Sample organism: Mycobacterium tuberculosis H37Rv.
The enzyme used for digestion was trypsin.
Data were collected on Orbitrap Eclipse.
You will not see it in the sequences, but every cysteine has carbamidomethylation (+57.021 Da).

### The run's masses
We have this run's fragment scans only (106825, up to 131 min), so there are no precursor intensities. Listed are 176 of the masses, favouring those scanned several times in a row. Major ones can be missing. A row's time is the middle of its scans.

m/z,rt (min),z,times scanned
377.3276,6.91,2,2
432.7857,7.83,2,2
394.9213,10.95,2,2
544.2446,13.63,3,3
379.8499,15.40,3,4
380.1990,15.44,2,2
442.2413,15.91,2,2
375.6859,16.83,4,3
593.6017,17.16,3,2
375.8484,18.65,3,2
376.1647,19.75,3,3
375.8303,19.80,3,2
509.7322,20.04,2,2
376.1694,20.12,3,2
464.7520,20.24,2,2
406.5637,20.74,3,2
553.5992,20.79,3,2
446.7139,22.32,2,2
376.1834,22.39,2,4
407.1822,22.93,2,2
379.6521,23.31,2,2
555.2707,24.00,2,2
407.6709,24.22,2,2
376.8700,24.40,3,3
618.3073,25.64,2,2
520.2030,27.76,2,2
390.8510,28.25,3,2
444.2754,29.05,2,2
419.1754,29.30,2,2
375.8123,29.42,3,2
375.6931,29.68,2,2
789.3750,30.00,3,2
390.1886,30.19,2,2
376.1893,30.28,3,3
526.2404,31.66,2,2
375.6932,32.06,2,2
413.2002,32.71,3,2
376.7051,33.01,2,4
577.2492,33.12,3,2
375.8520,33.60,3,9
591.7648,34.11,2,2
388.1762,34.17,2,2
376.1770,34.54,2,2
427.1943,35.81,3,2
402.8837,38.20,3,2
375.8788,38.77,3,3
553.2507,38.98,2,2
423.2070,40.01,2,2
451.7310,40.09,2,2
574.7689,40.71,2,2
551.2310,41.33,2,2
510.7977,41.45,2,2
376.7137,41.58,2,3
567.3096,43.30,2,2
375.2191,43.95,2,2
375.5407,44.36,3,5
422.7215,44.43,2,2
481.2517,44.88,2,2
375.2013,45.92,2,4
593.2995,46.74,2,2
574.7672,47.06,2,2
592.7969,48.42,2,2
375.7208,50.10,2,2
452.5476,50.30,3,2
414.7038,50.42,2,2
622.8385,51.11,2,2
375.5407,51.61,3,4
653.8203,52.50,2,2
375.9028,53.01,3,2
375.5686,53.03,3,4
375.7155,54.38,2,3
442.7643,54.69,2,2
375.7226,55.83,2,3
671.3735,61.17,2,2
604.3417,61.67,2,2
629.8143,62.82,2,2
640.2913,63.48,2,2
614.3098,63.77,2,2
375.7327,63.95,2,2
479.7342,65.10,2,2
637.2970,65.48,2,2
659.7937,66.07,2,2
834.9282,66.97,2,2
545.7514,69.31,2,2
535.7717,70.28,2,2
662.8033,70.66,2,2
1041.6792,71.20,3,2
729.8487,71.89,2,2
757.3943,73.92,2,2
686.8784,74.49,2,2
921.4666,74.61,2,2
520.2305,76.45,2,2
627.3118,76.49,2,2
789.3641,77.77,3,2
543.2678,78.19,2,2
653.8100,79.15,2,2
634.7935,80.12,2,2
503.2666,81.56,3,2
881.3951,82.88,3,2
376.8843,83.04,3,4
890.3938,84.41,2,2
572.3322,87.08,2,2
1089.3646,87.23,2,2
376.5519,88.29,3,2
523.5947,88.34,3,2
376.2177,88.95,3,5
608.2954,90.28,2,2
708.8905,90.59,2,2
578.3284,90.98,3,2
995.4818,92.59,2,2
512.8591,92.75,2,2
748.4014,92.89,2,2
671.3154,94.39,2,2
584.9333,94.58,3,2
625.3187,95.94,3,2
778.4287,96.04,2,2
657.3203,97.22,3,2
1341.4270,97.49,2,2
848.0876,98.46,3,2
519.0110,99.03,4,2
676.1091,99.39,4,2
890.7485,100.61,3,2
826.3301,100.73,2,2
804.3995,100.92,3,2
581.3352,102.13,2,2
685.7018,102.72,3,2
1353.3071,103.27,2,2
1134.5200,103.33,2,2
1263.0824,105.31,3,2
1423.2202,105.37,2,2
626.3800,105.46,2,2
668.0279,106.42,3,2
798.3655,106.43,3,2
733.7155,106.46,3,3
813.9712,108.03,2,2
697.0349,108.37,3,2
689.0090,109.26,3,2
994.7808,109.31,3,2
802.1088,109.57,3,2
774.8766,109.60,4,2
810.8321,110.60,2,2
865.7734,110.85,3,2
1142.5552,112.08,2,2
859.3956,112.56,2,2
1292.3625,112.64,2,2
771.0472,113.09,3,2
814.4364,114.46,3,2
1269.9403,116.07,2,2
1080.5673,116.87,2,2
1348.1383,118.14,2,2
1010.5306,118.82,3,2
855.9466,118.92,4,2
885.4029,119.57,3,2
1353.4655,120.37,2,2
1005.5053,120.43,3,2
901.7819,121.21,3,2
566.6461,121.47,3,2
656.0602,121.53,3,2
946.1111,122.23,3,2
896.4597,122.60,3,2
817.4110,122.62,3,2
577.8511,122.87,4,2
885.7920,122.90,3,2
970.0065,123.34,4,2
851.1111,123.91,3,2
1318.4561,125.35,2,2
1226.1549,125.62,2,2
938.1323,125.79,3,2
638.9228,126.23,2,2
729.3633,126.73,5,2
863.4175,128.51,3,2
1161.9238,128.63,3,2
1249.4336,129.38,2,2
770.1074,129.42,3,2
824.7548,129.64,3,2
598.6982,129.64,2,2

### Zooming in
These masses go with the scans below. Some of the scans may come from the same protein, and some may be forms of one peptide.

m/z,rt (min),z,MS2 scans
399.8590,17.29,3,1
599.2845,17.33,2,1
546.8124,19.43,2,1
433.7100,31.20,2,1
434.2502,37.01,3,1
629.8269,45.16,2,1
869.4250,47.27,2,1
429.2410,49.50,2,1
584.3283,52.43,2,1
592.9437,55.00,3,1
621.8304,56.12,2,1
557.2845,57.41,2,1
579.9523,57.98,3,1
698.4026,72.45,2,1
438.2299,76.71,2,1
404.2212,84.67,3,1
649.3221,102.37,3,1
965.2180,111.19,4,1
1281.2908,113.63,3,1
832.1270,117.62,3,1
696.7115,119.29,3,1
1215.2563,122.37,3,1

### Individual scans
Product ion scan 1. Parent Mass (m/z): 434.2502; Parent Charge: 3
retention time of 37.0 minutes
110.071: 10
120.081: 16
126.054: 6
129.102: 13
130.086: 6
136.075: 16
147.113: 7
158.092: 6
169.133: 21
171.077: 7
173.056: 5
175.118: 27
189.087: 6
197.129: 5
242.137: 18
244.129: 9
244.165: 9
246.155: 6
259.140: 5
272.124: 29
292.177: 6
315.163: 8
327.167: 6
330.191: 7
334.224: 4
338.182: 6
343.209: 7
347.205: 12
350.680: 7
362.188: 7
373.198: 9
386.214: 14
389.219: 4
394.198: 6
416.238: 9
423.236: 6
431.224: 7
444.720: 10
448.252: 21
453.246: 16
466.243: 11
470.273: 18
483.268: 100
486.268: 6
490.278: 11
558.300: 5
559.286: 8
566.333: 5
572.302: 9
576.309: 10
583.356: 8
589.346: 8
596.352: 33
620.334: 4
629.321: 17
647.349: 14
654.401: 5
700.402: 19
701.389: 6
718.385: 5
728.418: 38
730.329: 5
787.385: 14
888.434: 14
Plausible peptides:
1. KLNNLAAQTATR | confident
From: Mce-family protein Mce1F (mce1F, L0T2W6)
Identified fragments: y1-NH3 = 158.09, y1 = 175.12, y2-NH3 = 259.14, b5^2+ = 292.18, y3 = 347.21, y8^2+ = 416.24, y4-NH3 = 431.22, y4 = 448.25, b4-NH3 = 453.25, b4 = 470.27, y5-H2O = 558.30, y5-NH3 = 559.29, b5-NH3 = 566.33, y5 = 576.31, b5 = 583.36, y6 = 647.35, b6 = 654.40, y7 = 718.39
Likely co-fragmented peptide: DGVIPPNR, charge 2, m/z 434.24; its peaks: b2 = 173.06, b3 = 272.12, y3 = 386.21, y4 = 483.27, y5 = 596.35

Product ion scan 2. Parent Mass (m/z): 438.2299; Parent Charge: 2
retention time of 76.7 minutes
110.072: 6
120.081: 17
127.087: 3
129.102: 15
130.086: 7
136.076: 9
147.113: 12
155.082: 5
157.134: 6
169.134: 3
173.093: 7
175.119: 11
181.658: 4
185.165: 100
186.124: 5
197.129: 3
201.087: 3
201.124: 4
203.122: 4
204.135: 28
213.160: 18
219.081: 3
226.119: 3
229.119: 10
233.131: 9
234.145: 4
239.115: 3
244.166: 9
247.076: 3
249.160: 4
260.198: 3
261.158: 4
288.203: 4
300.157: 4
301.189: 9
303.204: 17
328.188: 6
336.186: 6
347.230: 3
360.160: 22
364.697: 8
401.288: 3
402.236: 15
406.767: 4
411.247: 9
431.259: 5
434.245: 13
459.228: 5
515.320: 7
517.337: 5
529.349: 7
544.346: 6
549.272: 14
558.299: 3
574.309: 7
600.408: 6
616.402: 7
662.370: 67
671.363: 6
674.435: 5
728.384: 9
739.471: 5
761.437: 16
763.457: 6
Plausible peptides:
1. FGPYHVR | fairly confident
From: Myo-inositol-1-phosphate synthase (ino1, A0A0U0QZL1)
Identified fragments: H immonium = 110.07, F immonium = 120.08, Y immonium = 136.08, y1 = 175.12, y5^2+ = 336.19, y6^2+ = 364.70, y3 = 411.25, y4 = 574.31, y5 = 671.36, y6 = 728.38

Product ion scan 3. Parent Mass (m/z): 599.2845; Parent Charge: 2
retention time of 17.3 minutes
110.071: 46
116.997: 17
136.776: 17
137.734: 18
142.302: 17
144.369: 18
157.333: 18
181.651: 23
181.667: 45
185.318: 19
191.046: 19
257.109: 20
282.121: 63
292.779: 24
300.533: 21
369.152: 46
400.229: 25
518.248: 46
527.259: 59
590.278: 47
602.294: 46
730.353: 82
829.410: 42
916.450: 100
Plausible peptides:
1. SGHSVQSDQPR | confident
From: Myo-inositol-1-phosphate synthase (ino1, A0A0U0QZL1)
Identified fragments: H immonium = 110.07, b3 = 282.12, b4 = 369.15, y3 = 400.23, y9-H2O^2+ = 518.25, y9^2+ = 527.26, p-H2O^2+ = 590.28, y5 = 602.29, y6 = 730.35, y7 = 829.41, y8 = 916.45

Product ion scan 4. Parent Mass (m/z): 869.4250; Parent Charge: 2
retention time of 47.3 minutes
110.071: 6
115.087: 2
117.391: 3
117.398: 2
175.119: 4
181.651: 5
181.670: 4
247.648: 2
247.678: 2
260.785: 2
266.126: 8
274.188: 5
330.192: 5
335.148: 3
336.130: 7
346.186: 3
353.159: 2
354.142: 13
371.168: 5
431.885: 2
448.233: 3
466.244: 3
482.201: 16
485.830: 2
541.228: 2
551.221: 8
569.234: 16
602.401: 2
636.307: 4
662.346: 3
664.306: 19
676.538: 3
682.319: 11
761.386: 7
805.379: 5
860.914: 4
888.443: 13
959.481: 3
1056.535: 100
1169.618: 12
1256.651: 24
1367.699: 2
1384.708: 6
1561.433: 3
Plausible peptides:
1. SEHQSLPAPEASTEVR | confident
From: Myo-inositol-1-phosphate synthase (ino1, A0A0U0QZL1)
Identified fragments: H immonium = 110.07, y1 = 175.12, int(HQ) = 266.13, y2 = 274.19, int(HQS-H2O) = 335.15, b3-H2O = 336.13, int(HQS) = 353.16, b3 = 354.14, int(HQSL) = 466.24, b4 = 482.20, b5-H2O = 551.22, b5 = 569.23, y6 = 662.35, b6-H2O = 664.31, b6 = 682.32, y14^2+ = 761.39, p-NH3^2+ = 860.91, y8 = 888.44, y9 = 959.48, y10 = 1056.54, y11 = 1169.62, y12 = 1256.65, y13 = 1384.71

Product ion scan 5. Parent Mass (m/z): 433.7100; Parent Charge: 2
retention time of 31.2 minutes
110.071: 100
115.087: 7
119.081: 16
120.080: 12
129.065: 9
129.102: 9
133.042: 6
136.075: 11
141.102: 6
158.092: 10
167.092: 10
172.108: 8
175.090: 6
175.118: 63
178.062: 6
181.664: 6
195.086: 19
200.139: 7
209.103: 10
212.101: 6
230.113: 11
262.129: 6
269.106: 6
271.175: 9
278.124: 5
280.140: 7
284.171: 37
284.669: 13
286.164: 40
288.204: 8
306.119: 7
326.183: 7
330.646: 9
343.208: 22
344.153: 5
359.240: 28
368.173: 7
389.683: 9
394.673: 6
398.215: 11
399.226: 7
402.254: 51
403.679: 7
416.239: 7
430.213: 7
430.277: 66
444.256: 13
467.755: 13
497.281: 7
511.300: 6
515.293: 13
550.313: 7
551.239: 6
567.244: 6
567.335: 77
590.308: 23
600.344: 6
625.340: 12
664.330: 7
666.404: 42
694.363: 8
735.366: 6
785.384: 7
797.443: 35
Plausible peptides:
1. MALEM(ox)QK | fairly confident
From: Membrane protein insertase YidC (yidC, P9WIT5)
Identified fragments: y1-H2O = 129.10, a2 = 175.09, y4 = 551.24, y5 = 664.33, y6 = 735.37
Likely co-fragmented peptide: GATQGHSGTHMVHAALR, charge 4, m/z 433.47; its peaks: b2 = 129.07, y1 = 175.12, b3 = 230.11, y2 = 288.20, y3 = 359.24, y4 = 430.28, y5 = 567.34, y6 = 666.40, y7 = 797.44

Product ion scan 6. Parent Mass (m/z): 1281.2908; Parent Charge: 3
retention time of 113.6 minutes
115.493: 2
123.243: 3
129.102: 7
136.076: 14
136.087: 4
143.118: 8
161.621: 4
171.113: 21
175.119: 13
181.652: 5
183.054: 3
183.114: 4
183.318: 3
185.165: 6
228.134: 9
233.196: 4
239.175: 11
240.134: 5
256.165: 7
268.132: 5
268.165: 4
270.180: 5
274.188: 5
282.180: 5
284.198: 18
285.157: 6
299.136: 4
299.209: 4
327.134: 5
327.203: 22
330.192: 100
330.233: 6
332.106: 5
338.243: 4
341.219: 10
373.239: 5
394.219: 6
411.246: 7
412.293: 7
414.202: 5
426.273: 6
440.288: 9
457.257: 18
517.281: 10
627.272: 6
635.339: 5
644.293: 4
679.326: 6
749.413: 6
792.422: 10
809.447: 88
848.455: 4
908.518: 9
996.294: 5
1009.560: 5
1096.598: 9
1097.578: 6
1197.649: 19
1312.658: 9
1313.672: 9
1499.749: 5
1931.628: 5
Plausible peptides:
1. VAIVGVGNCASSLVQGVEYYYNADDTSTVPGLMHVR | fairly confident
From: Myo-inositol-1-phosphate synthase (ino1, A0A0U0QZL1)
Identified fragments: Y immonium = 136.08, a2 = 143.12, b2 = 171.11, y1 = 175.12, int(VGV) = 256.17, int(PGL) = 268.17, int(IVG) = 270.18, y2 = 274.19, b3 = 284.20, int(VQG) = 285.16, int(GNC) = 332.11, int(LVQ) = 341.22, y3-NH3 = 394.22, y3 = 411.25, a5 = 412.29, int(QGVE) = 414.20, b5 = 440.29, int(PGLMHV) = 635.34, y7-NH3 = 792.42, y7 = 809.45, y8 = 908.52, y9 = 1009.56, y10 = 1096.60, y11 = 1197.65, y12 = 1312.66, y12 isotope = 1313.67

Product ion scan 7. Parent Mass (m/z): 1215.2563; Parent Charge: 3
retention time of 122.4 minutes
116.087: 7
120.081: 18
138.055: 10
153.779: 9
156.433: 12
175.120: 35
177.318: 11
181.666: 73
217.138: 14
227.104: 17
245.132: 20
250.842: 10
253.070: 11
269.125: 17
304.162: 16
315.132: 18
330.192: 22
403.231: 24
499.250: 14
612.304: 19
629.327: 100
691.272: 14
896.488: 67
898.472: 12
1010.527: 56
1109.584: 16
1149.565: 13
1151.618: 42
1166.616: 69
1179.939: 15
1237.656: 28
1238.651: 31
Plausible peptides:
1. MLSDDELTGLDEFALLAENAEQAGVNGPLPEVER picked at isotope +1 | fairly confident
From: a variant or close relative of Myo-inositol-1-phosphate synthase (ino1, A0A0U0QZL1)
Identified fragments: F immonium = 120.08, y1 = 175.12, a2 = 217.14, int(PE) = 227.10, b2 = 245.13, int(NGP) = 269.13, y2 = 304.16, int(AEN) = 315.13, y3 = 403.23, y5-NH3 = 612.30, y5 = 629.33, y8 = 896.49, y9 = 1010.53, y11 = 1166.62, y12 = 1237.66, y12 isotope = 1238.65

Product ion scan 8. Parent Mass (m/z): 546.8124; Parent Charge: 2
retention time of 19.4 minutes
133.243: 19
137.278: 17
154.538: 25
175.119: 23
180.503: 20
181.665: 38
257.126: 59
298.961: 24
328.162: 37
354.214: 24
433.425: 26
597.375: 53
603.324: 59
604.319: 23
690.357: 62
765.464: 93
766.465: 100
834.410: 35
Plausible peptides:
1. AANAPAPGAKPK | leaning
From: Membrane protein insertase YidC (yidC, P9WIT5), if the peptide is right
Identified fragments: b3 = 257.13, b4 = 328.16, int(PGAK) = 354.21, y6 = 597.38, y8 = 765.46

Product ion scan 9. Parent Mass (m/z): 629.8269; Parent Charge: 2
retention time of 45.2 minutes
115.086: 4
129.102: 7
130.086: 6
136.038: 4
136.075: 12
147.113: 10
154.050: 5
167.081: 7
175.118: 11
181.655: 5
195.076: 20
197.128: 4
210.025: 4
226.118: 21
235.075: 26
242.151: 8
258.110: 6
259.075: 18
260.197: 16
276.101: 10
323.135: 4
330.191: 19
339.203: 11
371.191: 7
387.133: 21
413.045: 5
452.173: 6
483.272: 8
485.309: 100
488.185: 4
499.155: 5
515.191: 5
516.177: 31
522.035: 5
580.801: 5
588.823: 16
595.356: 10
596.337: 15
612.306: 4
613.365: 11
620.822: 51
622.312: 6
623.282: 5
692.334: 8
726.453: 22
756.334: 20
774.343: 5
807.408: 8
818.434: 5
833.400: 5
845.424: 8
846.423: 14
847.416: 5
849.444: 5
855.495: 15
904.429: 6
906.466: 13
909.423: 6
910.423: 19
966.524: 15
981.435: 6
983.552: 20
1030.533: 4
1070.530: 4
Plausible peptides:
1. QM(ox)QELQPQIK | confident
From: Membrane protein insertase YidC (yidC, P9WIT5)
Identified fragments: y1-H2O = 129.10, y1-NH3 = 130.09, y1 = 147.11, int(QP) = 226.12, int(LQ) = 242.15, int(QE) = 258.11, b2-NH3 = 259.08, y2 = 260.20, b2 = 276.10, int(LQP) = 339.20, int(QEL) = 371.19, b3-NH3 = 387.13, y8-H2O^2+ = 483.27, y4 = 485.31, b4-H2O = 515.19, b4-NH3 = 516.18, y5-NH3 = 596.34, y5 = 613.37, p-H2O^2+ = 620.82, y6 = 726.45, b6-H2O = 756.33, b6 = 774.34, y7 = 855.50, y8-NH3 = 966.52, y8 = 983.55

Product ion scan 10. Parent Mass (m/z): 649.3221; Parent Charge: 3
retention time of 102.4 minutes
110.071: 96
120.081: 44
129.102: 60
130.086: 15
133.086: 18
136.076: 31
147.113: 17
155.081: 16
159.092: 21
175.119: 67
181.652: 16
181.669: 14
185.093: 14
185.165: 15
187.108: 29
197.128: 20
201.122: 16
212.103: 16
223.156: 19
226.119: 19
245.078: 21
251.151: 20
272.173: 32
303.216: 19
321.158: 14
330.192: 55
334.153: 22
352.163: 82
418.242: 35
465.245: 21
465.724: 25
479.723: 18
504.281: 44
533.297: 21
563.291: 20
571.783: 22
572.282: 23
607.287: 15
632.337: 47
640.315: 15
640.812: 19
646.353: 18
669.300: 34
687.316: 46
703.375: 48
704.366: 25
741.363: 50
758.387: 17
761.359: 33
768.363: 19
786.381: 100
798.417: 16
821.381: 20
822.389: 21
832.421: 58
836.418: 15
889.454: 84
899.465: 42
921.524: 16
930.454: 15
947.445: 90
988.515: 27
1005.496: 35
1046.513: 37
Plausible peptides:
1. DVHIGPSDHVGWLDDRK | confident
From: Myo-inositol-1-phosphate synthase (ino1, A0A0U0QZL1)
Identified fragments: H immonium = 110.07, y1-H2O = 129.10, y1-NH3 = 130.09, y1 = 147.11, W immonium = 159.09, a2 = 187.11, y2 = 303.22, b3-H2O = 334.15, b3 = 352.16, y3 = 418.24, b4 = 465.25, b9^2+ = 479.72, y9^2+ = 563.29, y5 = 646.35, y13^2+ = 741.36, b8 = 821.38, y7 = 889.45, y8 = 988.52

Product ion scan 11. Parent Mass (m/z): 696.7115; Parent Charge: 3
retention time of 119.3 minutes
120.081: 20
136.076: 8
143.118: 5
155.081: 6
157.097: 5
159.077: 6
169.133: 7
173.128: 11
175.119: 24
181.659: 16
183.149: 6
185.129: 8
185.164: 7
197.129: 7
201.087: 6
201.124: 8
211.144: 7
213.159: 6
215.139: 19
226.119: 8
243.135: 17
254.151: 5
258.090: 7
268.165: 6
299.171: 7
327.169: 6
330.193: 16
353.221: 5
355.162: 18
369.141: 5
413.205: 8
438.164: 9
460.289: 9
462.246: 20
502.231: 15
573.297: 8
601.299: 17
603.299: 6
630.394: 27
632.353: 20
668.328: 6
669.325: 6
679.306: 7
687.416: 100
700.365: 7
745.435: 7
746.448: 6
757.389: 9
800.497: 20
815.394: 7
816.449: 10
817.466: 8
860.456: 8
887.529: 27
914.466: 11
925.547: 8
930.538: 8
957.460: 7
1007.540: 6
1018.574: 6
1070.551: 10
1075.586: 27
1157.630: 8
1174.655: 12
Plausible peptides:
1. ELAPGAEFVVGMSLGGLTAIR | confident
From: Myo-inositol-1-phosphate synthase (ino1, A0A0U0QZL1)
Identified fragments: F immonium = 120.08, int(PG) = 155.08, int(VG) = 157.10, int(SL-CO) = 173.13, y1 = 175.12, int(LA) = 185.13, int(AE) = 201.09, int(SL) = 201.12, a2 = 215.14, int(APG) = 226.12, b2 = 243.14, int(PGAE) = 355.16, y4 = 460.29, int(PGAEF) = 502.23, int(PGAEFV) = 601.30, y6 = 630.39, b7 = 668.33, y7 = 687.42, y8 = 800.50, b8 = 815.39, y9 = 887.53, b9 = 914.47, y10 = 1018.57, b11 = 1070.55, y11 = 1075.59, y12-NH3 = 1157.63, y12 = 1174.66

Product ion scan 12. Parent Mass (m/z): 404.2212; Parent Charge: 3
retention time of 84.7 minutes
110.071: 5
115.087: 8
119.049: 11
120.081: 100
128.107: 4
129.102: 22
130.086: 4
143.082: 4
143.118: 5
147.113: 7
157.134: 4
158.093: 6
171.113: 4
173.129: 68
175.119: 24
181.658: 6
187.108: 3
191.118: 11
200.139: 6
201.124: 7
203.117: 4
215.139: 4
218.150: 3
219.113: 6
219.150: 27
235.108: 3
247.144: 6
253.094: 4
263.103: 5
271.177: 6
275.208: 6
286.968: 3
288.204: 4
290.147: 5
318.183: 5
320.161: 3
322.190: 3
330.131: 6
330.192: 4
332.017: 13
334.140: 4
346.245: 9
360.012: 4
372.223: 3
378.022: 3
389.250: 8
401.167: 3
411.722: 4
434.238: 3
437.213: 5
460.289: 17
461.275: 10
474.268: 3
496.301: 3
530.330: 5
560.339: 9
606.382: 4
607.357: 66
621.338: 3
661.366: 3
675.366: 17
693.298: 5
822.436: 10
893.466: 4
Plausible peptides:
1. FVAAFDVDAKK | confident
From: Myo-inositol-1-phosphate synthase (ino1, A0A0U0QZL1)
Identified fragments: F immonium = 120.08, y1-H2O = 129.10, y1-NH3 = 130.09, y1 = 147.11, a2 = 219.15, b2 = 247.14, y2 = 275.21, b3 = 318.18, int(DVD) = 330.13, int(AFD) = 334.14, y3 = 346.25, int(DVDA) = 401.17, y7^2+ = 411.72, y4 = 461.28, y5 = 560.34, y6 = 675.37, y7 = 822.44, y8 = 893.47

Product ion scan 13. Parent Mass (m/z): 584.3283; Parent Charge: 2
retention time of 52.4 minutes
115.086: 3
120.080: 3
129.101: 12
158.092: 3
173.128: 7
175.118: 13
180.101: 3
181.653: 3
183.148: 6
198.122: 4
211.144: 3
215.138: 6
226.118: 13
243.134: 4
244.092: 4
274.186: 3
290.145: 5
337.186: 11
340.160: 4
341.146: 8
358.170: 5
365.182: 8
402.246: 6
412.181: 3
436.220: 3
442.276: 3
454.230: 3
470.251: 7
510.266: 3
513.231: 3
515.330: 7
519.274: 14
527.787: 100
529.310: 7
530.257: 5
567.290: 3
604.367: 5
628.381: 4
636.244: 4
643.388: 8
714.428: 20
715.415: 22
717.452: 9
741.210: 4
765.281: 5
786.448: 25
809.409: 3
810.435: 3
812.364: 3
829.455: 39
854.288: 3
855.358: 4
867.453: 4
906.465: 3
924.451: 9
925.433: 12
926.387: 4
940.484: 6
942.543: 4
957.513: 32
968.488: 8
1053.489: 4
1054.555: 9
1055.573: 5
Plausible peptides:
1. IPQDAQLQVR | confident
From: Mce-family protein Mce1F (mce1F, L0T2W6)
Identified fragments: y1-NH3 = 158.09, y1 = 175.12, a2 = 183.15, int(PQ-CO) = 198.12, b2 = 211.14, int(PQ) = 226.12, int(QD) = 244.09, y2 = 274.19, int(PQD) = 341.15, y3 = 402.25, int(PQDA) = 412.18, b4-H2O = 436.22, b4 = 454.23, y8-H2O^2+ = 470.25, y4 = 515.33, y9-NH3^2+ = 519.27, y9^2+ = 527.79, y5 = 643.39, y6 = 714.43, y7 = 829.46, y8-NH3 = 940.48, y8 = 957.51, y9 = 1054.56

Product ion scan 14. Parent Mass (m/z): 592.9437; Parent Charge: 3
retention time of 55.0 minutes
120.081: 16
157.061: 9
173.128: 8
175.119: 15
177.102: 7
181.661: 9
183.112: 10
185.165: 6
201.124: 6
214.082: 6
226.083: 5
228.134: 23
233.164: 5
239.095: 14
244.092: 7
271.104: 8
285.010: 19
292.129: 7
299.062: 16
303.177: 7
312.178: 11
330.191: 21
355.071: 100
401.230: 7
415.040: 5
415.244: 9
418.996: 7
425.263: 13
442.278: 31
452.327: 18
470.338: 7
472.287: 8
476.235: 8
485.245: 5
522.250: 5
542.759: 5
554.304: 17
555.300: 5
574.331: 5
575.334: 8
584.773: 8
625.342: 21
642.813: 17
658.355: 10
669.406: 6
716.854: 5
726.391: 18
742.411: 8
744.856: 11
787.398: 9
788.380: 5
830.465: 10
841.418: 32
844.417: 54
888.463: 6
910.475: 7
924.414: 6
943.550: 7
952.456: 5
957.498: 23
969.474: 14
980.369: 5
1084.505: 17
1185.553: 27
Plausible peptides:
1. GGSSGFVTDQDTAELHR | confident
From: Myo-inositol-1-phosphate synthase (ino1, A0A0U0QZL1)
Identified fragments: F immonium = 120.08, y1 = 175.12, b4-H2O = 271.10, int(SGF) = 292.13, y2 = 312.18, y3 = 425.26, y8-H2O^2+ = 476.24, y8^2+ = 485.25, y9^2+ = 542.76, y4 = 554.30, y10-NH3^2+ = 584.77, y5 = 625.34, y11^2+ = 642.81, y6 = 726.39, y13^2+ = 744.86, y14^2+ = 788.38, y7 = 841.42, y8-NH3 = 952.46, y8 = 969.47, y9 = 1084.51, y10 = 1185.55
Likely co-fragmented peptide: GAVLGETDPVAR, charge 2, m/z 592.82; its peaks: b3 = 228.13, y4 = 442.28, y6 = 658.36, y7 = 787.40, y8 = 844.42, y9 = 957.50

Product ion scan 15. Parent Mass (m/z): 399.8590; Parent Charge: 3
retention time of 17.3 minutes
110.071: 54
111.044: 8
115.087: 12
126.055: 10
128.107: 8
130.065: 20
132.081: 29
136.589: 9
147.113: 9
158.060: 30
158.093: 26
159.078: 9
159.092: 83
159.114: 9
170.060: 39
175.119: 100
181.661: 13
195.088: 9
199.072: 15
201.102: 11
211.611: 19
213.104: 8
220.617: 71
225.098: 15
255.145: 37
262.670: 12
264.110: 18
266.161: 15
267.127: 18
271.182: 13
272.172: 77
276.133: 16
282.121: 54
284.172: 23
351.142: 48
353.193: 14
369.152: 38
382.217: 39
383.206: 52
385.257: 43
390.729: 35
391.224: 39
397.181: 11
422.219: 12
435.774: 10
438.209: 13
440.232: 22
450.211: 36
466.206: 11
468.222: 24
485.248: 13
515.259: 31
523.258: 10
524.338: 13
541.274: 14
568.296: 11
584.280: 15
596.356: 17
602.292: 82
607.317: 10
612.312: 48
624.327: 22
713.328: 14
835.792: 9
The same neutral mass as scan 3, at another charge and at about the same time. The peaks in common include that scan's b3, b4 and y5.
Plausible peptides:
1. SGHSVQSDQPR | confident
From: Myo-inositol-1-phosphate synthase (ino1, A0A0U0QZL1)
Identified fragments: H immonium = 110.07, y2^2+ = 136.59, y1-NH3 = 158.09, y1 = 175.12, int(GH) = 195.09, int(HS) = 225.10, y2-NH3 = 255.15, b3-H2O = 264.11, y2 = 272.17, b3 = 282.12, b4-H2O = 351.14, b4 = 369.15, y3-NH3 = 383.21, b5-H2O = 450.21, b5 = 468.22, y4 = 515.26, y5-H2O = 584.28, y5 = 602.29, y6-NH3 = 713.33

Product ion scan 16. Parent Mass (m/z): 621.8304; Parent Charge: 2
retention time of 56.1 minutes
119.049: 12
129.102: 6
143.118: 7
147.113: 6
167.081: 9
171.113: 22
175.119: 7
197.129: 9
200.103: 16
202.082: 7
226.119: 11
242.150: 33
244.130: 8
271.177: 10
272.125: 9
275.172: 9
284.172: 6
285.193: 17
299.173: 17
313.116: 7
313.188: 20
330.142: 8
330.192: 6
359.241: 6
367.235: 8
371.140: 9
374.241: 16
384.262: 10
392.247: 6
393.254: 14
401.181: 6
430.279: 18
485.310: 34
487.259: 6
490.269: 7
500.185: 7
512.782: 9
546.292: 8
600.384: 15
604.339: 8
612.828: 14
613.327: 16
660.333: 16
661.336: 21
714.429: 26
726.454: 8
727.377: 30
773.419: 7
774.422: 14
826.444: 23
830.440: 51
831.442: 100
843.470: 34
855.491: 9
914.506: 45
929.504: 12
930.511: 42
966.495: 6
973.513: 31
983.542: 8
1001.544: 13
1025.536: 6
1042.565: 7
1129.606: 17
Relative to scan 9, this peptide measures about 15.99 Da lighter. The peaks in common include that scan's y1, y4, y6, y7 and y8.
Plausible peptides:
1. QMQELQPQIK | fairly confident
From: Membrane protein insertase YidC (yidC, P9WIT5)
Identified fragments: y1-H2O = 129.10, y1 = 147.11, b3-NH3 = 371.14, y4 = 485.31, b4-NH3 = 500.19, p-H2O^2+ = 612.83, p-NH3^2+ = 613.33, y6 = 726.45, y7 = 855.49, y8 = 983.54
Likely co-fragmented peptide: IGAAVGINGDVGAK, charge 2, m/z 621.35; its peaks: b2 = 171.11, b3 = 242.15, y3 = 275.17, b4 = 313.19, y4 = 374.24, y6 = 546.29, y7 = 660.33, y8 = 773.42, y9 = 830.44, y10 = 929.50

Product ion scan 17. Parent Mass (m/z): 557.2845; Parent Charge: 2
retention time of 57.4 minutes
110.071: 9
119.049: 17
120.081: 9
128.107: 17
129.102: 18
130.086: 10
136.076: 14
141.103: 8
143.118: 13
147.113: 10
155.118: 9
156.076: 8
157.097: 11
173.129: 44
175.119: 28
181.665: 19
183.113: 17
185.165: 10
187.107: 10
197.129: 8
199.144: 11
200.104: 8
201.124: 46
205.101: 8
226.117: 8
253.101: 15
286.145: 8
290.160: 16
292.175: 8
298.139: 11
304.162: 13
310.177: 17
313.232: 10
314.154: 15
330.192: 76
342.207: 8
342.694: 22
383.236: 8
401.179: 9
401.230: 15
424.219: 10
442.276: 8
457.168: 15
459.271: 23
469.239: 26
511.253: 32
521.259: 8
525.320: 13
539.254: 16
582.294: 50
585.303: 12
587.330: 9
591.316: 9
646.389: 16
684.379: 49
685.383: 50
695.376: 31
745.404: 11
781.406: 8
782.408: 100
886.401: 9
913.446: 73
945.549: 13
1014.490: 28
Plausible peptides:
1. VTMSIASNYK | confident
From: Mce-family protein Mce1F (mce1F, L0T2W6)
Identified fragments: y1-H2O = 129.10, y1-NH3 = 130.09, Y immonium = 136.08, y1 = 147.11, a2 = 173.13, b2-H2O = 183.11, b2 = 201.12, y2 = 310.18, b3-H2O = 314.15, y3 = 424.22, y4 = 511.25, y5 = 582.29, b6-H2O = 585.30, y6 = 695.38, y7 = 782.41, y8 = 913.45, y9 = 1014.49

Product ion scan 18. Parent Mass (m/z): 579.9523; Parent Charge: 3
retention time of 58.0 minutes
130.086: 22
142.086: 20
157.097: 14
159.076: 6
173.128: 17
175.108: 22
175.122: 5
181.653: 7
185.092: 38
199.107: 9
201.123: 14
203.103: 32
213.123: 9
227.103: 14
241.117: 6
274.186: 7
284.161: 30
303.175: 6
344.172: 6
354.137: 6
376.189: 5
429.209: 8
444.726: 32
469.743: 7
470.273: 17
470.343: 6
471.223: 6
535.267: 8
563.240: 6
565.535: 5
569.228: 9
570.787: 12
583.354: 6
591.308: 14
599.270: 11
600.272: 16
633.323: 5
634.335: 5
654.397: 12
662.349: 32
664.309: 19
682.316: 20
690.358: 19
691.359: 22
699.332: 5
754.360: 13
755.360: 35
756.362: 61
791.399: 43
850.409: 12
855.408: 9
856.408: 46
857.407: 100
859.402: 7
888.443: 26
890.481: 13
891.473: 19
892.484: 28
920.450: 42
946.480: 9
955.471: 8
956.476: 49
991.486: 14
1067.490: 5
The same neutral mass as scan 4, in a different charge state, but 11 min later. Shared peaks include that scan's b3, b5, b6, y1, y2, y6 and y8.
Plausible peptides:
1. SEHQSLPAPEASTEVR | confident
From: Myo-inositol-1-phosphate synthase (ino1, A0A0U0QZL1)
Identified fragments: y1 = 175.12, y2 = 274.19, b3 = 354.14, y8^2+ = 444.73, b5 = 569.23, y5 = 591.31, y6 = 662.35, b6-H2O = 664.31, b6 = 682.32, y7 = 791.40, b8 = 850.41, y8 = 888.44

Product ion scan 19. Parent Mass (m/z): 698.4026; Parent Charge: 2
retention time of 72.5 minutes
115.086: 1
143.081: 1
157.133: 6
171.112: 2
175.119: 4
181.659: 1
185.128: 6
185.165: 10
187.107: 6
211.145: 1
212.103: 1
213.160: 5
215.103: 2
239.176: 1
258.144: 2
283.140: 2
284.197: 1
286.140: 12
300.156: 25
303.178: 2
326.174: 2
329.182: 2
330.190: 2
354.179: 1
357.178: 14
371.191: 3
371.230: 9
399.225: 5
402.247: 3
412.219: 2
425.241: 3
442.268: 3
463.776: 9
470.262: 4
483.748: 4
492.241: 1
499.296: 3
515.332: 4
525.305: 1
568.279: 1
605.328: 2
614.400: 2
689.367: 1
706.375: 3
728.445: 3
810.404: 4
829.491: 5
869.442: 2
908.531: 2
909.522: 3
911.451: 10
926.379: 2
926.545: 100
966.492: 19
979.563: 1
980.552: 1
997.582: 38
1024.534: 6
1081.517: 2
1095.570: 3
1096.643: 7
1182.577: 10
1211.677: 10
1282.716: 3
Plausible peptides:
1. IADVAPTNVIVQR | confident
From: Myo-inositol-1-phosphate synthase (ino1, A0A0U0QZL1)
Identified fragments: a2 = 157.13, int(VA) = 171.11, y1 = 175.12, b2 = 185.13, int(DV-CO) = 187.11, int(DV) = 215.10, int(ADV) = 286.14, b3 = 300.16, y2 = 303.18, int(ADVA) = 357.18, a4 = 371.23, b4 = 399.23, y3 = 402.25, int(PTNV) = 412.22, a5 = 442.27, y8^2+ = 463.78, b5 = 470.26, y9^2+ = 499.30, y4 = 515.33, int(PTNVI) = 525.31, y5 = 614.40, y6 = 728.45, y7 = 829.49, y8-H2O = 908.53, y8-NH3 = 909.52, y8 = 926.55, y9-H2O = 979.56, y9-NH3 = 980.55, y9 = 997.58, y10 = 1096.64, y11 = 1211.68, y12 = 1282.72
Likely co-fragmented peptide: LVTDPYTLTTDR, charge 2, m/z 697.86; its peaks: b2 = 213.16, y4 = 492.24, y5 = 605.33, y6 = 706.38, y7 = 869.44, y8 = 966.49, y9 = 1081.52

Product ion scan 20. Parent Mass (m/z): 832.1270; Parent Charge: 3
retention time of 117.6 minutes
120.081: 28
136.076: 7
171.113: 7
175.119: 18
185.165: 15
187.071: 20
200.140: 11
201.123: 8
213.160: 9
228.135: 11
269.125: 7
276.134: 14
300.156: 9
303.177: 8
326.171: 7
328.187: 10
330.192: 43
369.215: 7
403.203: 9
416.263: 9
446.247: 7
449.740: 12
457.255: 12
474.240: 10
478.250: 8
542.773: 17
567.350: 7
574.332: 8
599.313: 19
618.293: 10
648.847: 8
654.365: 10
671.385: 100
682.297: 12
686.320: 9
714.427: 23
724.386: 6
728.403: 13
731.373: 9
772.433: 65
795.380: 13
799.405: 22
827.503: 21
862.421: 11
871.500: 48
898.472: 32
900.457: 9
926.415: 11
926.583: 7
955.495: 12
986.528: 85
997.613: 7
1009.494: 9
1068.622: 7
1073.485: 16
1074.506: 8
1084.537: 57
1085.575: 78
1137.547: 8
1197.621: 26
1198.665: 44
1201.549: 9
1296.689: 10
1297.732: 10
Plausible peptides:
1. LAAM(ox)APDLVGELVLVDVTPSALQR | confident
From: Myo-inositol-1-phosphate synthase (ino1, A0A0U0QZL1)
Identified fragments: y1 = 175.12, int(LV-CO) = 185.17, int(GE) = 187.07, int(VT) = 201.12, int(LV) = 213.16, int(GEL) = 300.16, y2 = 303.18, int(PDL) = 326.17, int(DLV) = 328.19, int(PSAL) = 369.22, b4 = 403.20, y3 = 416.26, a5 = 446.25, b5 = 474.24, y5 = 574.33, y6-NH3 = 654.37, y6 = 671.39, b7 = 686.32, y7 = 772.43, b8 = 799.41, y8 = 871.50, b9 = 898.47, b10 = 955.50, y9 = 986.53, b11 = 1084.54, b12 = 1197.62, b13 = 1296.69

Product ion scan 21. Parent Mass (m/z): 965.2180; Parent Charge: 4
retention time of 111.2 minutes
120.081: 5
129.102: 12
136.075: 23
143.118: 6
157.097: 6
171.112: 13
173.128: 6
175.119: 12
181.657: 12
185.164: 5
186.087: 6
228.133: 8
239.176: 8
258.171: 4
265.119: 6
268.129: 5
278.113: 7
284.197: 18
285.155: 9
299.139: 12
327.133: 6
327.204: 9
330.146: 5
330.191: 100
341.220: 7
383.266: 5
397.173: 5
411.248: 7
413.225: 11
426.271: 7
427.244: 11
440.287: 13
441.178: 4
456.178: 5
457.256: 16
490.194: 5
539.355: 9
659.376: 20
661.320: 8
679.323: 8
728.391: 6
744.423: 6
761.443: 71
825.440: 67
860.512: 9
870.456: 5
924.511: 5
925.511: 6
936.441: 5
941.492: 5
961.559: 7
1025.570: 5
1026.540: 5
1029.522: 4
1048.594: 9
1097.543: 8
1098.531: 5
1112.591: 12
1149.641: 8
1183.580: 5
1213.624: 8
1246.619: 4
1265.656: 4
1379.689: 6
Relative to scan 6, this peptide measures about 15.99 Da heavier. Recurring here: that scan's b2, b3, b5, y1 and y3. Moved by the same mass: that scan's y7 to 825.44, y8 to 924.51, y9 to 1025.57, y10 to 1112.59, y11 to 1213.62.
Plausible peptides:
1. VAIVGVGNCASSLVQGVEYYYNADDTSTVPGLM(ox)HVR | fairly confident
From: Myo-inositol-1-phosphate synthase (ino1, A0A0U0QZL1)
Identified fragments: Y immonium = 136.08, a2 = 143.12, b2 = 171.11, y1 = 175.12, b3 = 284.20, int(VQG) = 285.16, int(LVQ) = 341.22, b4 = 383.27, y3 = 411.25, y7^2+ = 413.23, b5 = 440.29, int(YYN) = 441.18, int(EYY) = 456.18, b6 = 539.36, y6 = 728.39, y7-CH4SO = 761.44, y7 = 825.44, y8-CH4SO = 860.51, b9 = 870.46, y8 = 924.51, y8 isotope = 925.51, b10 = 941.49, y9-CH4SO = 961.56, y9 = 1025.57, y10-CH4SO = 1048.59, b12-H2O = 1097.54, b12-NH3 = 1098.53, y10 = 1112.59, y11-CH4SO = 1149.64, y11 = 1213.62, y13-CH4SO = 1379.69

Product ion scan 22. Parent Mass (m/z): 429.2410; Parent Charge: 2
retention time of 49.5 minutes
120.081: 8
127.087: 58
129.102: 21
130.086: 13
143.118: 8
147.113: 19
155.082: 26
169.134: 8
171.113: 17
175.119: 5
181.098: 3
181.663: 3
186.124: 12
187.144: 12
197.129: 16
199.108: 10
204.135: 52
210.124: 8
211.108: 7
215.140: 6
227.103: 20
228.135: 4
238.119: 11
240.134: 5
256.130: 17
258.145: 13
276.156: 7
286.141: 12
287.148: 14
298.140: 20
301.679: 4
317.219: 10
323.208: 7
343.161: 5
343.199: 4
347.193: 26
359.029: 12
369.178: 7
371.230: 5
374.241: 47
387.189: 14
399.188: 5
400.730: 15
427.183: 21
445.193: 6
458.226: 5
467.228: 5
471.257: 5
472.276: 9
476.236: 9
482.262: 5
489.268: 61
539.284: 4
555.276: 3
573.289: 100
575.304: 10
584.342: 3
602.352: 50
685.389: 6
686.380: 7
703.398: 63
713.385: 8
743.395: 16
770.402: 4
Plausible peptides:
1. GPTLDGIGK | confident
From: Myo-inositol-1-phosphate synthase (ino1, A0A0U0QZL1)
Identified fragments: a2 = 127.09, y1-H2O = 129.10, y1-NH3 = 130.09, int(GI-CO) = 143.12, y1 = 147.11, b2 = 155.08, int(GI) = 171.11, int(PT-H2O) = 181.10, y2-H2O = 186.12, int(TL-CO) = 187.14, int(TL-H2O) = 197.13, int(PT) = 199.11, y2 = 204.14, int(TL) = 215.14, a3 = 228.14, b3-H2O = 238.12, b3 = 256.13, int(LDG) = 286.14, y6^2+ = 301.68, y3 = 317.22, int(DGIG) = 343.16, y7-H2O^2+ = 343.20, y4 = 374.24, int(TLDG) = 387.19, y8^2+ = 400.73, y5-H2O = 471.26, y5 = 489.27, y6-H2O = 584.34, y6 = 602.35, y7-H2O = 685.39, y7-NH3 = 686.38, y7 = 703.40

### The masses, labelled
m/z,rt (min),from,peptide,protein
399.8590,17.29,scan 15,SGHSVQSDQPR,ino1
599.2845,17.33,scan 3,SGHSVQSDQPR,ino1
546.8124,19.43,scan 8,AANAPAPGAKPK (uncertain),"yidC, if the peptide is right"
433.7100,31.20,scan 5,MALEM(ox)QK,yidC
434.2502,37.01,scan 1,KLNNLAAQTATR,mce1F
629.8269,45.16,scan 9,QM(ox)QELQPQIK,yidC
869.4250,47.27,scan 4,SEHQSLPAPEASTEVR,ino1
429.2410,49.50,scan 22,GPTLDGIGK,ino1
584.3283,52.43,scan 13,IPQDAQLQVR,mce1F
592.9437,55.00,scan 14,GGSSGFVTDQDTAELHR,ino1
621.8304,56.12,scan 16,QMQELQPQIK,yidC
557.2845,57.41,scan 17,VTMSIASNYK,mce1F
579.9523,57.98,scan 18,SEHQSLPAPEASTEVR,ino1
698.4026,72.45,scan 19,IADVAPTNVIVQR,ino1
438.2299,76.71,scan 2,FGPYHVR,ino1
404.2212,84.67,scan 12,FVAAFDVDAKK,ino1
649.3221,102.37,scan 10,DVHIGPSDHVGWLDDRK,ino1
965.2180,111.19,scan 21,VAIVGVGNCASSLVQGVEYYYNADDTSTVPGLM(ox)HVR,ino1
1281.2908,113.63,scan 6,VAIVGVGNCASSLVQGVEYYYNADDTSTVPGLMHVR,ino1
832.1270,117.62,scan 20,LAAM(ox)APDLVGELVLVDVTPSALQR,ino1
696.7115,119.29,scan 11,ELAPGAEFVVGMSLGGLTAIR,ino1
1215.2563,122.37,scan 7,MLSDDELTGLDEFALLAENAEQAGVNGPLPEVER picked at isotope +1,a variant or close relative of ino1

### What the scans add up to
- Scans 1, 13 and 17: 3 peptides of Mce-family protein Mce1F (mce1F, L0T2W6). These scans cover residues 80-89, 221-232 and 350-359 of its 515 residues.
- Scans 2, 3, 4, 6, 7, 10, 11, 12, 14, 15, 18, 19, 20, 21 and 22: 12 peptides of Myo-inositol-1-phosphate synthase (ino1, A0A0U0QZL1) or of its close relatives.
- Scans 5, 9 and 16: 2 peptides of Membrane protein insertase YidC (yidC, P9WIT5). These scans cover residues 68-77 and 90-96 of its 366 residues. Scan 8 may belong here too.